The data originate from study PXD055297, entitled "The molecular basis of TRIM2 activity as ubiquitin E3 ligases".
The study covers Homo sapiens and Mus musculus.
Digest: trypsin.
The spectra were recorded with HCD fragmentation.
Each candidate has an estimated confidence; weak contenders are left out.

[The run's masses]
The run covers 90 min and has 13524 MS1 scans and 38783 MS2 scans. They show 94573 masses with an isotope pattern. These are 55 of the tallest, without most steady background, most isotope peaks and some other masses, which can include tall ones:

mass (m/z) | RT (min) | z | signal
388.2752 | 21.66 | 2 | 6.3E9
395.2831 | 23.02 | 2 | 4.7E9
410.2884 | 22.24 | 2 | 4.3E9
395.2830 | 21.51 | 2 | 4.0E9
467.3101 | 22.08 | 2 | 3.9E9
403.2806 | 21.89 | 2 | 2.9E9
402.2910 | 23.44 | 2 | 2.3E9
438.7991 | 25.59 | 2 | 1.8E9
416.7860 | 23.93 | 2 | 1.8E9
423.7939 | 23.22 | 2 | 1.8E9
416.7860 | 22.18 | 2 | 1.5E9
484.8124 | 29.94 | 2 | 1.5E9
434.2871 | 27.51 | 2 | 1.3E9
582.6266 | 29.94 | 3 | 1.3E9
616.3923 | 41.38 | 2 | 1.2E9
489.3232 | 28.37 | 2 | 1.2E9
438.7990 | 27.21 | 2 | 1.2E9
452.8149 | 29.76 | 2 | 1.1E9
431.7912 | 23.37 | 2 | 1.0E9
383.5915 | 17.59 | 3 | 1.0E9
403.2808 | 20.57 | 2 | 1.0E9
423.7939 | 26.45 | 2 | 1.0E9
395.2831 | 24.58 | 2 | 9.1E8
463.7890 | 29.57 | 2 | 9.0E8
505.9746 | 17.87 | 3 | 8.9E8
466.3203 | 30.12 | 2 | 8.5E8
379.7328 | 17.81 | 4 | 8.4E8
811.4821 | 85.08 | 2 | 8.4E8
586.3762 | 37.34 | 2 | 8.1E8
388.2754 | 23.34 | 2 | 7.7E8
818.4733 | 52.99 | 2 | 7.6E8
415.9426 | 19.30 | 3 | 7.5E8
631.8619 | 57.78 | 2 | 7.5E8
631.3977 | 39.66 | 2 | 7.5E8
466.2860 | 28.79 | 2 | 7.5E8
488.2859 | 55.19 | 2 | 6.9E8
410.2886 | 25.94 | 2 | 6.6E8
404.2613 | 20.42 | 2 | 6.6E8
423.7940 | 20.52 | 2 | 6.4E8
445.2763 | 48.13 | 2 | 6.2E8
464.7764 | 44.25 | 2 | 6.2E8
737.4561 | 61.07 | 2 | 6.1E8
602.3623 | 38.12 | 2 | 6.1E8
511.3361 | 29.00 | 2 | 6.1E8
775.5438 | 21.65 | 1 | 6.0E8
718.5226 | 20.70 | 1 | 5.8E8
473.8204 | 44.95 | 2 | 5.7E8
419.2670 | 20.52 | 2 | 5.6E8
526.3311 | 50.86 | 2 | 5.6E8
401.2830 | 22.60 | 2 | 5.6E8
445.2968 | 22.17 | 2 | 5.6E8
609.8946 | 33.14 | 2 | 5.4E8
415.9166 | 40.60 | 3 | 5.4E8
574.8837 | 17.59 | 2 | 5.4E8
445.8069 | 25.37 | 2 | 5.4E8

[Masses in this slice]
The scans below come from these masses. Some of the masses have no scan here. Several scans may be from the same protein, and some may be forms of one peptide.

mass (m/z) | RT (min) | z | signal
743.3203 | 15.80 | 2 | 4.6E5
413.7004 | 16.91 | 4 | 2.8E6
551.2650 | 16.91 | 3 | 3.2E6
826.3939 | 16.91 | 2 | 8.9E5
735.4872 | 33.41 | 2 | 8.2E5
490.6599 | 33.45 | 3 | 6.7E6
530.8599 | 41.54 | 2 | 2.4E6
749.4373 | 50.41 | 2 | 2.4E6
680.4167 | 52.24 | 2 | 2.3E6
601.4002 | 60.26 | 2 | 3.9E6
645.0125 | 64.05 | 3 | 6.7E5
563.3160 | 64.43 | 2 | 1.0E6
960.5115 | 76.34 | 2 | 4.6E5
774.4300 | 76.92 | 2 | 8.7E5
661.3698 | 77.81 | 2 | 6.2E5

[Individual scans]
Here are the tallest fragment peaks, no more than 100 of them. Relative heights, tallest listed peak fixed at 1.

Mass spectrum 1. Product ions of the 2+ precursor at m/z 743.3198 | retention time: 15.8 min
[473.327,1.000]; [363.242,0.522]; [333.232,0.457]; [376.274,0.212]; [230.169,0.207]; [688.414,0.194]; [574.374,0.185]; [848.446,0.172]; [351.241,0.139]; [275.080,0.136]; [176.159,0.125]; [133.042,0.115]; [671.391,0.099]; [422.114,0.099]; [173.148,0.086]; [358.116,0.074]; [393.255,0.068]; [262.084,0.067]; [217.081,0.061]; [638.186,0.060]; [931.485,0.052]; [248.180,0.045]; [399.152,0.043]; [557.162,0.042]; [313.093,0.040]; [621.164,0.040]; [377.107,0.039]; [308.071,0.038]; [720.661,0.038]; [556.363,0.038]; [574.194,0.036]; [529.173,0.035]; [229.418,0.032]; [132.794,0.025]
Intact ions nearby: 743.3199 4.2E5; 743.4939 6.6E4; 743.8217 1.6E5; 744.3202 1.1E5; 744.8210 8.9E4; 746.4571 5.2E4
Fragment assignments: 376.274 (y1), 473.327 (y2), 574.374 (y3), 688.414 (y4), 848.446 (y5), 217.081 (b2), 377.107 (b3), 638.186 (b5), 556.363 (y3-H2O), 671.391 (y4-NH3), 931.485 (y6-CH4SO), 574.194 (b5-CH4SO), 621.164 (b5-NH3), 262.084 (int. NM(+15.99)), 275.080 (int. C(+57.02)N), 308.071 (int. M(+15.99)C(+57.02)), 422.114 (int. C(+57.02)NM(+15.99)), 133.042 (imm C(cam)), 230.169 (cleaved tag)
Top hit: SEC(+57.02)NM(+15.99)C(+57.02)NTPK(+229.16)
Confidence: 0.99

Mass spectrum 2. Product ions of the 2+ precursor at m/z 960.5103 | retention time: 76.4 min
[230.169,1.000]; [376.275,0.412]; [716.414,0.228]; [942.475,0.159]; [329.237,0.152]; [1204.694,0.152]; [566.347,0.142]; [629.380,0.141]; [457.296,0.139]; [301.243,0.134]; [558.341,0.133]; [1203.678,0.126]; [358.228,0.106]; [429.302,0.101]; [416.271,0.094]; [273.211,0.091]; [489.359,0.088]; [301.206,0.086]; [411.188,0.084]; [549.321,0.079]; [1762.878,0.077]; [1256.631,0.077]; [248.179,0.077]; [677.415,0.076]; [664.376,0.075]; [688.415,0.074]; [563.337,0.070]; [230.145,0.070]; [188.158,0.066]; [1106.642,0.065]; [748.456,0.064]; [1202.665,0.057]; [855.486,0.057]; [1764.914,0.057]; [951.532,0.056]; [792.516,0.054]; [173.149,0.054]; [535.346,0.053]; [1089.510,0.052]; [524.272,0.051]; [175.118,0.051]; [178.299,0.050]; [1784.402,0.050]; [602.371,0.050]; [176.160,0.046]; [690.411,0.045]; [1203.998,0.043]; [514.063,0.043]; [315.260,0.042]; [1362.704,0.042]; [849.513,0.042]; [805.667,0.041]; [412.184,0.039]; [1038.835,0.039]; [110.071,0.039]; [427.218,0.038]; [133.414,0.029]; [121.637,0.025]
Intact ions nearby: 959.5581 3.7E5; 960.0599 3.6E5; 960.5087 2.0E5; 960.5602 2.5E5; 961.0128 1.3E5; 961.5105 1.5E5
Fragment assignments: 376.275 (y1), 489.359 (y2), 677.415 (y4), 748.456 (y5), 849.513 (y6), 1256.631 (y9), 329.237 (b1), 416.271 (b2), 563.337 (b3), 664.376 (b4), 942.475 (b6), 301.243 (a1), 535.346 (a3), 412.184 (int. FTY), 230.169 (cleaved tag)
Top hit: (+229.16)-VSFTYDETAGMLK(+229.16)
Confidence: 0.99

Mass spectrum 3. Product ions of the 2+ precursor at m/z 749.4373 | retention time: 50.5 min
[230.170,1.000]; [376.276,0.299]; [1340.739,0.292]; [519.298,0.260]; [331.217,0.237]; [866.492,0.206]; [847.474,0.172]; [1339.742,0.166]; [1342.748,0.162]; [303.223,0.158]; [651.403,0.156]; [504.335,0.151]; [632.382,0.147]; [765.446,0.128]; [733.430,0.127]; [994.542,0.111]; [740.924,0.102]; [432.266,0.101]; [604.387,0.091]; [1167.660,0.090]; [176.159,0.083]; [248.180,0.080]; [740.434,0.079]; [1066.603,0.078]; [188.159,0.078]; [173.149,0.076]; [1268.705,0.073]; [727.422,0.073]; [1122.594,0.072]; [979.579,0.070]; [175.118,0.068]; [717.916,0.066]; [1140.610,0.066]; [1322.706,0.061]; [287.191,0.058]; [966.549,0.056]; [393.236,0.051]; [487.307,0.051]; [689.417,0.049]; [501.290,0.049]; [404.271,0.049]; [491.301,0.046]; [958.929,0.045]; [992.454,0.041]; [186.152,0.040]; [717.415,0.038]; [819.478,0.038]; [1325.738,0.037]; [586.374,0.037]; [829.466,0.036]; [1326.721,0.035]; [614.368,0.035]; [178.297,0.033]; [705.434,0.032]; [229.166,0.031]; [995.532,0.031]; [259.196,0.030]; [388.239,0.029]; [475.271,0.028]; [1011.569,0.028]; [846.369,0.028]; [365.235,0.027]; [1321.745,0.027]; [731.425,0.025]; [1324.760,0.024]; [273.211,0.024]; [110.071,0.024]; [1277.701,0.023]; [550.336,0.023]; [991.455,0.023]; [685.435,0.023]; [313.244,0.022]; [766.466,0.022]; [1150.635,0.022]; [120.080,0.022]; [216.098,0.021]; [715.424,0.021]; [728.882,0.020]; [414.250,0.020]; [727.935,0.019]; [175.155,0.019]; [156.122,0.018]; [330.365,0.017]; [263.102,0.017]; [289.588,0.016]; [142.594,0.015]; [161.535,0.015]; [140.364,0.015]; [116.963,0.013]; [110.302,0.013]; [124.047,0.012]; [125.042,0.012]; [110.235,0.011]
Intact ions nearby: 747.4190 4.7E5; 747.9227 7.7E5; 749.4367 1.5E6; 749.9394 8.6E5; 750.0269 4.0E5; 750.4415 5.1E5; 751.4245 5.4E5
Fragment assignments: 376.276 (y1), 504.335 (y2), 651.403 (y3), 765.446 (y4), 866.492 (y5), 979.579 (y6), 1066.603 (y7), 1167.660 (y8), 331.217 (b1), 432.266 (b2), 519.298 (b3), 632.382 (b4), 733.430 (b5), 847.474 (b6), 994.542 (b7), 1122.594 (b8), 487.307 (y2-NH3), 1150.635 (y8-NH3), 414.250 (b2-H2O), 501.290 (b3-H2O), 614.368 (b4-H2O), 715.424 (b5-H2O), 829.466 (b6-H2O), 303.223 (a1), 404.271 (a2), 491.301 (a3), 604.387 (a4), 705.434 (a5), 819.478 (a6), 966.549 (a7), 740.434 (p-H2O^2+), 740.924 (p-NH3^2+), 216.098 (int. TN), 120.080 (imm F), 230.170 (cleaved tag)
Top hit: (+229.16)-TTSLTNFQK(+229.16)
Confidence: 0.99

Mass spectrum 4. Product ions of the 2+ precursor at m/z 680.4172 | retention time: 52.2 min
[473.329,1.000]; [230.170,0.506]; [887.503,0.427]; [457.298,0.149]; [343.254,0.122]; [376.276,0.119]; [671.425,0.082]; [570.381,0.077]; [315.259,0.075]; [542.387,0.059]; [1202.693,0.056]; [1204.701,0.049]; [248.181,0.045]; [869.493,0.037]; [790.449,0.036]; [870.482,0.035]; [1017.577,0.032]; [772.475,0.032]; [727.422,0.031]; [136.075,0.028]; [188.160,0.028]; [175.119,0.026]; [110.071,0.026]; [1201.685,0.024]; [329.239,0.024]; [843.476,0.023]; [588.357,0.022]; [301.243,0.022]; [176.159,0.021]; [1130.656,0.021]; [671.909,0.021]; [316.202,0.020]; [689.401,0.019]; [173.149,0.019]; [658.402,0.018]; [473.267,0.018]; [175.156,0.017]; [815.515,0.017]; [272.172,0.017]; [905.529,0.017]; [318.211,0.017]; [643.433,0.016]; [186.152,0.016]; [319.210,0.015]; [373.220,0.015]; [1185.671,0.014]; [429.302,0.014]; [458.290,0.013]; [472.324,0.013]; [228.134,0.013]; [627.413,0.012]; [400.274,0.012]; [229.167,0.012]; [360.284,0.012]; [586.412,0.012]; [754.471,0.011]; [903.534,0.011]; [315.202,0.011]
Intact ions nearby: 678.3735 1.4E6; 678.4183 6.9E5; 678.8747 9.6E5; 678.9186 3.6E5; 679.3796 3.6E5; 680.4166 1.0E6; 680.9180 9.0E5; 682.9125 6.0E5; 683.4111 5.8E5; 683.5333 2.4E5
Fragment assignments: 376.276 (y1), 473.329 (y2), 588.357 (y3), 689.401 (y4), 790.449 (y5), 903.534 (y6), 1017.577 (y7), 343.254 (b1), 457.298 (b2), 570.381 (b3), 671.425 (b4), 772.475 (b5), 887.503 (b6), 754.471 (b5-H2O), 869.493 (b6-H2O), 870.482 (b6-NH3), 315.259 (a1), 429.302 (a2), 542.387 (a3), 643.433 (a4), 671.909 (p-NH3^2+), 228.134 (int. NL), 230.170 (cleaved tag)
Top hit: (+229.16)-LNLTTDPK(+229.16)
Confidence: 0.99

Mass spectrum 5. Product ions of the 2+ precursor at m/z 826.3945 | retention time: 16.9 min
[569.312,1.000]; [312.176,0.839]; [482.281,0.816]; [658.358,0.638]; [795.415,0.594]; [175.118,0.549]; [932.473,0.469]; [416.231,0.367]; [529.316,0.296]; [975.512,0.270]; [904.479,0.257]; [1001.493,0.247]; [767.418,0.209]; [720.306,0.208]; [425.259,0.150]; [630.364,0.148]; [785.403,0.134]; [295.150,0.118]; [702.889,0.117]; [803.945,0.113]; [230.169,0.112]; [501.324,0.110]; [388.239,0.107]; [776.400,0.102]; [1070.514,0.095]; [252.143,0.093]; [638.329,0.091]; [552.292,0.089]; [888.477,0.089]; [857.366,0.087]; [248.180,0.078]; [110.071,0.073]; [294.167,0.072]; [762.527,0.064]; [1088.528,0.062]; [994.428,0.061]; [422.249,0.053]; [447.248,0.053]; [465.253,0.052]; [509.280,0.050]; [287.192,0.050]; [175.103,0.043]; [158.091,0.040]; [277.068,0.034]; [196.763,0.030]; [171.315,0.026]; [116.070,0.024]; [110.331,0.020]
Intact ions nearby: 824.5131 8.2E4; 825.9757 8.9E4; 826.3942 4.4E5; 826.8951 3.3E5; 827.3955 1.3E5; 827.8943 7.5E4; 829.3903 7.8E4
Fragment assignments: 175.118 (y1), 312.176 (y2), 425.259 (y3), 482.281 (y4), 569.312 (y5), 720.306 (y6), 857.366 (y7), 994.428 (y8), 287.192 (b1), 416.231 (b2), 529.316 (b3), 658.358 (b4), 795.415 (b5), 932.473 (b6), 158.091 (y1-NH3), 294.167 (y2-H2O), 295.150 (y2-NH3), 465.253 (y4-NH3), 388.239 (a2), 501.324 (a3), 630.364 (a4), 767.418 (a5), 904.479 (a6), 110.071 (imm H), 230.169 (cleaved tag)
Top hit: (+229.16)-GEIEHHC(+47.98)SGLHR
Confidence: 0.90

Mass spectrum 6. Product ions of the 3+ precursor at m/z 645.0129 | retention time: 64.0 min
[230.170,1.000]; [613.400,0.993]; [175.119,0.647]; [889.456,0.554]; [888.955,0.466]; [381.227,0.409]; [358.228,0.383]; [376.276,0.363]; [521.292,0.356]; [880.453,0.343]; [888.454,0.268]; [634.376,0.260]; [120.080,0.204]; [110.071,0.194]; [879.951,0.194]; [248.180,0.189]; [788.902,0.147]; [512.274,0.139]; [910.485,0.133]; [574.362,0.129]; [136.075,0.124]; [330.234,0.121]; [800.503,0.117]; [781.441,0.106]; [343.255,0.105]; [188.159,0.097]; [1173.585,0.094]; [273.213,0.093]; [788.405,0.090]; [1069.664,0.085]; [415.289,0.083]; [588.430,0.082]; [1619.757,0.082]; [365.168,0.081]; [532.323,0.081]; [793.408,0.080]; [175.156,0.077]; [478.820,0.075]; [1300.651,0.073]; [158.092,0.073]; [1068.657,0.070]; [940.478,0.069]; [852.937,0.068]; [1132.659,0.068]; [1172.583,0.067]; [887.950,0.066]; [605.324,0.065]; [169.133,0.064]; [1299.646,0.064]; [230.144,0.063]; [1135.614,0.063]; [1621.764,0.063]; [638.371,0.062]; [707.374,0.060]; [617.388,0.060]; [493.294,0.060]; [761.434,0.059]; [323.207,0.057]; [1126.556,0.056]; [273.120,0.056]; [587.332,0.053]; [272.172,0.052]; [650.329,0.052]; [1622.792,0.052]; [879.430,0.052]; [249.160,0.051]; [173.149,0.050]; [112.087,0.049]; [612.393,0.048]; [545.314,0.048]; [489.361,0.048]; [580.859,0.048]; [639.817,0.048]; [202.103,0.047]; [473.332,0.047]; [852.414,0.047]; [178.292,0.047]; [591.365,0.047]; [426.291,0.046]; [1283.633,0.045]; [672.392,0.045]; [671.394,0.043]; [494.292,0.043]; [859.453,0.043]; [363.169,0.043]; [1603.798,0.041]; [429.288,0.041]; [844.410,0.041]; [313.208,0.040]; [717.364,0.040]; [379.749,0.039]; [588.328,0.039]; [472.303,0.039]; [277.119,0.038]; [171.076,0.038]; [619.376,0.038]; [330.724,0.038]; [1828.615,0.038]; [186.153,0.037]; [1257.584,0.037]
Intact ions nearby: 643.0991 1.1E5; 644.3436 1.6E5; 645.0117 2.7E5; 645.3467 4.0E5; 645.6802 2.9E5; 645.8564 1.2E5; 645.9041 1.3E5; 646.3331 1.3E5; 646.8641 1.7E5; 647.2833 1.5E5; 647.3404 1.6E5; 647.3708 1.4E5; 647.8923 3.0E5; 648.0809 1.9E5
Fragment assignments: 175.119 (y1), 381.227 (y4^2+), 512.274 (y6^2+), 1299.646 (y8), 650.329 (y8^2+), 788.405 (y10^2+), 358.228 (b1), 521.292 (b2), 634.376 (b3), 781.441 (b4), 910.485 (b5), 1172.583 (b7), 879.951 (b10^2+), 158.092 (y1-NH3), 273.120 (y2-NH3), 859.453 (y5-NH3), 330.234 (a1), 493.294 (a2), 587.332 (int. DK(+229.16)N), 112.087 (imm R-NH3), 120.080 (imm F), 136.075 (imm Y), 230.170 (cleaved tag), 788.902 (y10^2+ isotope), 880.453 (b10^2+ isotope), 1173.585 (b7 isotope), 1300.651 (y8 isotope)
Top hit: (+229.16)-QYIFEFDK(+229.16)NDR
Confidence: 0.99

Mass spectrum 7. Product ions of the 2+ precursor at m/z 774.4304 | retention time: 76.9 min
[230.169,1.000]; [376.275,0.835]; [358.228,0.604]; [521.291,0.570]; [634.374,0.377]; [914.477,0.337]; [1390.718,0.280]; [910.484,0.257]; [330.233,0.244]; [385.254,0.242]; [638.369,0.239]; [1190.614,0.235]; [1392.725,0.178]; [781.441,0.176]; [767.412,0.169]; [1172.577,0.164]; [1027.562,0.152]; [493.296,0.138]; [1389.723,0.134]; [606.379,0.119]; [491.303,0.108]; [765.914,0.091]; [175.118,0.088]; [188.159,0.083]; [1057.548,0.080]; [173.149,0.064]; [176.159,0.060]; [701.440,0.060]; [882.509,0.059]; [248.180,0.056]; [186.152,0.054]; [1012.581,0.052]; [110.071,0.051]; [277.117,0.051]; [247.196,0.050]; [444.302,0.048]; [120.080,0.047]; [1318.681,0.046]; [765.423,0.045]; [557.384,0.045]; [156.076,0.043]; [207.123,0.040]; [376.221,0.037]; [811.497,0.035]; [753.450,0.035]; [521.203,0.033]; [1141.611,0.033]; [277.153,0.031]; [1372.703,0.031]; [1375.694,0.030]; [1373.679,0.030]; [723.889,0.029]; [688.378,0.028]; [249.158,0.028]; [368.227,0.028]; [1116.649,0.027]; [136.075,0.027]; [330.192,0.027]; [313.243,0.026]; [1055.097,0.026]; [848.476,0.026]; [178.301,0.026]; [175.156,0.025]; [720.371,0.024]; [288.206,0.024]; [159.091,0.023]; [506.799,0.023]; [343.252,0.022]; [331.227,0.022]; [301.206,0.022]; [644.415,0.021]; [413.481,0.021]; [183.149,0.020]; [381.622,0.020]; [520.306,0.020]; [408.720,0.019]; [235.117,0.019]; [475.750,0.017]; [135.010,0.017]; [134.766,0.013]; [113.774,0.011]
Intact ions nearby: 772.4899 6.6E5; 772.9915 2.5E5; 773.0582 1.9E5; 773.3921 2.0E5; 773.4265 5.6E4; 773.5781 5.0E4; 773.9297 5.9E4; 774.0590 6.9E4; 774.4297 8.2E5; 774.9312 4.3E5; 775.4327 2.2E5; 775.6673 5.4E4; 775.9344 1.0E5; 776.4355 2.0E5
Against scan 6, this peptide measures about 385.17 Da lighter. Shared peaks include scan 6's b1, b2, b3, b4, b5 and b7. Moved by the same mass: that scan's y8 to 914.477 (y5 here).
Fragment assignments: 376.275 (y1), 491.303 (y2), 638.369 (y3), 767.412 (y4), 914.477 (y5), 1027.562 (y6), 358.228 (b1), 521.291 (b2), 634.374 (b3), 781.441 (b4), 910.484 (b5), 1057.548 (b6), 1172.577 (b7), 330.233 (a1), 493.296 (a2), 606.379 (a3), 753.450 (a4), 765.423 (p-H2O^2+), 765.914 (p-NH3^2+), 249.158 (int. YI-CO), 277.117 (int. FE), 277.153 (int. YI), 120.080 (imm F), 136.075 (imm Y), 230.169 (cleaved tag)
Top hit: (+229.16)-QYIFEFDK(+229.16)
Confidence: 0.99
Apparently also in the isolation window: (+229.16)-TLISGM(+15.99)IDEPHAIVVDPLR, charge 3, m/z 774.43; its peaks: 175.118 (y1), 385.254 (y3), 444.302 (b2), 557.384 (b3), 644.415 (b4), 701.440 (b5), 811.497 (y7), 848.476 (b6), 1116.649 (y10)

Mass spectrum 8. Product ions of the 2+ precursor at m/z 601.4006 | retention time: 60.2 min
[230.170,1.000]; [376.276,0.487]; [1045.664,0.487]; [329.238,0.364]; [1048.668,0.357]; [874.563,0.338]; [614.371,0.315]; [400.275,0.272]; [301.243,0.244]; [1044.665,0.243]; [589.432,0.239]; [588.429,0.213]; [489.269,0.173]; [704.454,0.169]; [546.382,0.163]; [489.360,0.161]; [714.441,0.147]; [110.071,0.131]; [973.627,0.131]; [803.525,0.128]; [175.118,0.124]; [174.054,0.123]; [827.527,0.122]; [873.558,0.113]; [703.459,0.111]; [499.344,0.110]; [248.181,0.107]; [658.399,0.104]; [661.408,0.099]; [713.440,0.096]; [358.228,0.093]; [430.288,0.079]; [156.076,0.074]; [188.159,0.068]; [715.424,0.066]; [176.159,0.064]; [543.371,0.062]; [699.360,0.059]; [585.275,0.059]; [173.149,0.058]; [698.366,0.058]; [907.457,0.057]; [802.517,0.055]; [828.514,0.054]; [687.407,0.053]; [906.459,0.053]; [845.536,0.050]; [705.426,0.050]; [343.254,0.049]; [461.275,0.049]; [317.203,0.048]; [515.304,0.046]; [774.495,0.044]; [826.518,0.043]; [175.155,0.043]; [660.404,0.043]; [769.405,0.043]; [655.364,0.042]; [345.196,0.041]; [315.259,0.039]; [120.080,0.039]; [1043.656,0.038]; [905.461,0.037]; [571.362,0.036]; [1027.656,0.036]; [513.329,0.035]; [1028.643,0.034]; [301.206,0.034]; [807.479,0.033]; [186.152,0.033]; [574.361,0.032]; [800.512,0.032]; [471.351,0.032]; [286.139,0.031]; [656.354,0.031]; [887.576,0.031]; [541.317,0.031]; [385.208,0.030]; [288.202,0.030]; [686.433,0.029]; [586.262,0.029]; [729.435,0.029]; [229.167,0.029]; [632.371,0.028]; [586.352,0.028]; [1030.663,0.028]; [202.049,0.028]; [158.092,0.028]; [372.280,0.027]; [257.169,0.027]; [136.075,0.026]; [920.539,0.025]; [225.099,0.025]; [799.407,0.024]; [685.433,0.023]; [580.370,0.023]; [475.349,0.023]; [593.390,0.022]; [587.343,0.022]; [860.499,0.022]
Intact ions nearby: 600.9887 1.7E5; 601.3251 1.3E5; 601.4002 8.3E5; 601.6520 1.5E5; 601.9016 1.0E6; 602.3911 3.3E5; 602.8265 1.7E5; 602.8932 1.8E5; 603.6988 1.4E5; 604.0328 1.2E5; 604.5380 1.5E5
Fragment assignments: 376.276 (y1), 489.360 (y2), 588.429 (y3), 703.459 (y4), 802.517 (y5), 873.558 (y6), 329.238 (b1), 400.275 (b2), 499.344 (b3), 614.371 (b4), 713.440 (b5), 826.518 (b6), 686.433 (y4-NH3), 301.243 (a1), 372.280 (a2), 471.351 (a3), 286.139 (int. AVD), 385.208 (int. AVDV), 230.170 (cleaved tag)
Top hit: (+229.16)-VAVDVLK(+229.16)
Confidence: 0.95
Apparently also in the isolation window: (+229.16)-VPDNNLPYFHK(+229.16), charge 3, m/z 601.34; its peaks: 541.317 (b3), 655.364 (b4), 660.404 (y3), 769.405 (b5)

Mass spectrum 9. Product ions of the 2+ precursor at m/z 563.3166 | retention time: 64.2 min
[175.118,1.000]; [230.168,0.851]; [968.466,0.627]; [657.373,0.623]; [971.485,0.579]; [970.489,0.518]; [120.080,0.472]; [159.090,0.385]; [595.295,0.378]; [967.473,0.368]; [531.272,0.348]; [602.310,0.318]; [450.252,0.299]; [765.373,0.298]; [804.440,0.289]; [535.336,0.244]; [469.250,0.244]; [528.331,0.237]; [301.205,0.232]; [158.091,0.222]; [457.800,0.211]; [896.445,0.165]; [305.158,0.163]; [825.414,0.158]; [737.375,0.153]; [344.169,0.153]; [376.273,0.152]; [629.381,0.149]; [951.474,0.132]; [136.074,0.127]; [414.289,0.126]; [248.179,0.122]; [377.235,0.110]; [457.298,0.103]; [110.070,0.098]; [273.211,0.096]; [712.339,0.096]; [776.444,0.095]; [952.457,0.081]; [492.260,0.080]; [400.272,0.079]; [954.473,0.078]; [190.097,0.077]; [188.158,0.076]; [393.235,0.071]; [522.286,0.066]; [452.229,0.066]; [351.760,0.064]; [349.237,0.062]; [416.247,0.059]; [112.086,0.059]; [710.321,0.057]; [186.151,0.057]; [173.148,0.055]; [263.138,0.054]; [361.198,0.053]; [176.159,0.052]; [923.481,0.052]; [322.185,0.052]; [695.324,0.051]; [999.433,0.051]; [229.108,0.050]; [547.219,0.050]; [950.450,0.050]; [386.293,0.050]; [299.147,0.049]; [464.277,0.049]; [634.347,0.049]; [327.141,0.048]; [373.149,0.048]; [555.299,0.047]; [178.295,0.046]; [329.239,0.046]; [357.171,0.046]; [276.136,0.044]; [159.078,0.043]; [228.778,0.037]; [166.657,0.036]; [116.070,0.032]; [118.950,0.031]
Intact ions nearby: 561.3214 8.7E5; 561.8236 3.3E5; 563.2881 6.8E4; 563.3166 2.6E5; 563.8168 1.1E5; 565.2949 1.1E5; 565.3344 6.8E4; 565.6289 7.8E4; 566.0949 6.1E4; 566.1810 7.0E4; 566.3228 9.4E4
Fragment assignments: 175.118 (y1), 322.185 (y2), 469.250 (y3), 712.339 (y5), 825.414 (y6), 301.205 (b1), 414.289 (b2), 528.331 (b3), 657.373 (b4), 804.440 (b5), 158.091 (y1-NH3), 305.158 (y2-NH3), 452.229 (y3-NH3), 273.211 (a1), 386.293 (a2), 629.381 (a4), 776.444 (a5), 112.086 (imm R-NH3), 120.080 (imm F), 230.168 (cleaved tag)
Top hit: (+229.16)-AINEFFR
Confidence: 0.99

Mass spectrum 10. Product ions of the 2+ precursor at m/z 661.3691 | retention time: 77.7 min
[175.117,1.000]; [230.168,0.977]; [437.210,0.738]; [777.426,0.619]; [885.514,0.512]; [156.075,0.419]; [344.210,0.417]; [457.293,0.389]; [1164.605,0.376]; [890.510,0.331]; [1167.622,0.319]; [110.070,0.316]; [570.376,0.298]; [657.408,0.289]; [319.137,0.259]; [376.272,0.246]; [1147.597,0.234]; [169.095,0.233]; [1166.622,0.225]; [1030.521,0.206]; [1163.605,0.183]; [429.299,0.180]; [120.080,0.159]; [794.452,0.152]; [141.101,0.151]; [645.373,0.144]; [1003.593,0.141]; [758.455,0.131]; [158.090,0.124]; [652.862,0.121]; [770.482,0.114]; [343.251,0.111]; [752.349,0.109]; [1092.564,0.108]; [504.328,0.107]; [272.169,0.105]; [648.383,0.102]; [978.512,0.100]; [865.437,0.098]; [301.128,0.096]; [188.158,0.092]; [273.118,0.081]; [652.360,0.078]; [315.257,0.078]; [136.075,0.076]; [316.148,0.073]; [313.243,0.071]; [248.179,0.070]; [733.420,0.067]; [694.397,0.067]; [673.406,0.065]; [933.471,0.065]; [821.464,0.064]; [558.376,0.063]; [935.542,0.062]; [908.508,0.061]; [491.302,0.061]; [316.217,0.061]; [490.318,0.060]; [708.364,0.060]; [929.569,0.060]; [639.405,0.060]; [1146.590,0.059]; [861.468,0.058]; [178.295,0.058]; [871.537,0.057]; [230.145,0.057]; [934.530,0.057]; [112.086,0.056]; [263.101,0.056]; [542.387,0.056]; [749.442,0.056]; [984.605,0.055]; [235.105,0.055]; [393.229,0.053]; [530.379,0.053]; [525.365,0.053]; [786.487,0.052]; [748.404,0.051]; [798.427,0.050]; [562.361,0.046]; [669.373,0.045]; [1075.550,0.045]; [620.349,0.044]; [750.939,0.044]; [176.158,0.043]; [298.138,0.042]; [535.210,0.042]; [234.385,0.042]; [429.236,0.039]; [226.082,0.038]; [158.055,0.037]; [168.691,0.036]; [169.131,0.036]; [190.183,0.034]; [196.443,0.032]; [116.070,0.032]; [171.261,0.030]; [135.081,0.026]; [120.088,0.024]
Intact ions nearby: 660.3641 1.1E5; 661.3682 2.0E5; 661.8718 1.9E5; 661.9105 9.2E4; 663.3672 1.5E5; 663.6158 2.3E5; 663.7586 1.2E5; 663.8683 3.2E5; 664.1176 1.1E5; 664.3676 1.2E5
Fragment assignments: 175.117 (y1), 437.210 (y3), 752.349 (y6), 865.437 (y7), 978.512 (y8), 344.210 (b1), 457.293 (b2), 570.376 (b3), 657.408 (b4), 770.482 (b5), 885.514 (b6), 1147.597 (b8), 158.090 (y1-NH3), 273.118 (y2-NH3), 535.210 (y4-NH3), 316.217 (a1), 429.299 (a2), 542.387 (a3), 652.360 (p-H2O^2+), 298.138 (int. SLD-H2O), 316.148 (int. SLD), 112.086 (imm R-NH3), 120.080 (imm F), 230.168 (cleaved tag), 652.862 (p-H2O^2+ isotope)
Top hit: (+229.16)-NLLSLDFDR
Confidence: 0.99

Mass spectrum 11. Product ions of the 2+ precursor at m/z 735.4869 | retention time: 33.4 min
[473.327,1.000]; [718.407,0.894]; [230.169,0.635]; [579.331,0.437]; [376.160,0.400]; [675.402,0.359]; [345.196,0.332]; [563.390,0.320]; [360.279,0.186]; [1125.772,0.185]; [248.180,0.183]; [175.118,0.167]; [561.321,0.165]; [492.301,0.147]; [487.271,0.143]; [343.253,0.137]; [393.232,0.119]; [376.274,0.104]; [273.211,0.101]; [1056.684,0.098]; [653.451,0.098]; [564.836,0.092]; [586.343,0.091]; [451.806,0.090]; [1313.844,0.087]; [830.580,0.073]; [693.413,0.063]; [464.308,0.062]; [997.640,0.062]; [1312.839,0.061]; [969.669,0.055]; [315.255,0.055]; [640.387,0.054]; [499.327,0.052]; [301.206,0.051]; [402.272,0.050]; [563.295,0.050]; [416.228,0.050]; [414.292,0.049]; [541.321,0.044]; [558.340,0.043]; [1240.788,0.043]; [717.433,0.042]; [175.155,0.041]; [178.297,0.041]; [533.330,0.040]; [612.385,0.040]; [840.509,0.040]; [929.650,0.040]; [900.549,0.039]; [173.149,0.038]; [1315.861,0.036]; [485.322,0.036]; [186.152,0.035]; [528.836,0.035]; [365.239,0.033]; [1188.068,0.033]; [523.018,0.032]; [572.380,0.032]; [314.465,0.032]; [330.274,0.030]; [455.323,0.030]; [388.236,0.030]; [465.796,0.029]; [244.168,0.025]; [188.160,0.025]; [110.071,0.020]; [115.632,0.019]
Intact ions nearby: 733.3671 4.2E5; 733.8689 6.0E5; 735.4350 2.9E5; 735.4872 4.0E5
Fragment assignments: 376.274 (y1), 473.327 (y2), 830.580 (y3), 929.650 (y4), 1125.772 (y6), 563.390 (y6^2+), 345.196 (b1), 541.321 (b3), 640.387 (b4), 997.640 (b5), 499.327 (b5^2+), 612.385 (a4), 653.451 (int. PVVK(+229.16)), 230.169 (cleaved tag)
Top hit: (+229.16)-DPVVK(+229.16)PK(+229.16)
Confidence: 0.95

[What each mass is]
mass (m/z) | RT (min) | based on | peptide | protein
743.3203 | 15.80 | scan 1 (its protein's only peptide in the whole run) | SEC(+57.02)NM(+15.99)C(+57.02)NTPK(+229.16) | Zranb2 (rests on one peptide)
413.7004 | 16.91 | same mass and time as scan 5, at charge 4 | (+229.16)-GEIEHHC(+47.98)SGLHR | Glg1
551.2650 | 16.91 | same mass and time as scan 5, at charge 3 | (+229.16)-GEIEHHC(+47.98)SGLHR | Glg1
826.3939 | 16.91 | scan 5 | (+229.16)-GEIEHHC(+47.98)SGLHR | Glg1
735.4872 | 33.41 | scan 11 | (+229.16)-DPVVK(+229.16)PK(+229.16) | Dhx8 (or a close relative)
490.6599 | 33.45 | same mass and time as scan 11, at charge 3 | (+229.16)-DPVVK(+229.16)PK(+229.16) | Dhx8 (or a close relative)
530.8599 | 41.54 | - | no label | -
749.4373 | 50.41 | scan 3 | (+229.16)-TTSLTNFQK(+229.16) | Stx7
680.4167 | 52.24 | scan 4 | (+229.16)-LNLTTDPK(+229.16) | Glg1
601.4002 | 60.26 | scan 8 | (+229.16)-VAVDVLK(+229.16) | Dhx8 (or a close relative)
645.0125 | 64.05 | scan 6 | (+229.16)-QYIFEFDK(+229.16)NDR | Tenm4
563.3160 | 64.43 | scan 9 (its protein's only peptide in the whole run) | (+229.16)-AINEFFR | Mfap3l (or a close relative) (rests on one peptide)
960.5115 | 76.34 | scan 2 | (+229.16)-VSFTYDETAGMLK(+229.16) | Tenm4
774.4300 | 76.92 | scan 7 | (+229.16)-QYIFEFDK(+229.16) | Tenm4
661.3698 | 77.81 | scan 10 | (+229.16)-NLLSLDFDR | Tenm4

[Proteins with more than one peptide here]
- Scans 2, 6, 7 and 10: 4 peptides of Teneurin-4 (Tenm4, Q3UHK6). These scans cover residues 1839-1847, 1944-1954 and 2032-2044 of its 2771 residues.
- Scans 4 and 5: 2 peptides of Golgi apparatus protein 1 (Glg1, Q61543). These scans cover residues 160-167 and 442-453 of its 1175 residues.
- Scans 8 and 11: 2 peptides of ATP-dependent RNA helicase DHX8 (Dhx8, A2A4P0). These scans cover residues 103-109 and 141-147 of its 1244 residues. Each could also come from a close relative.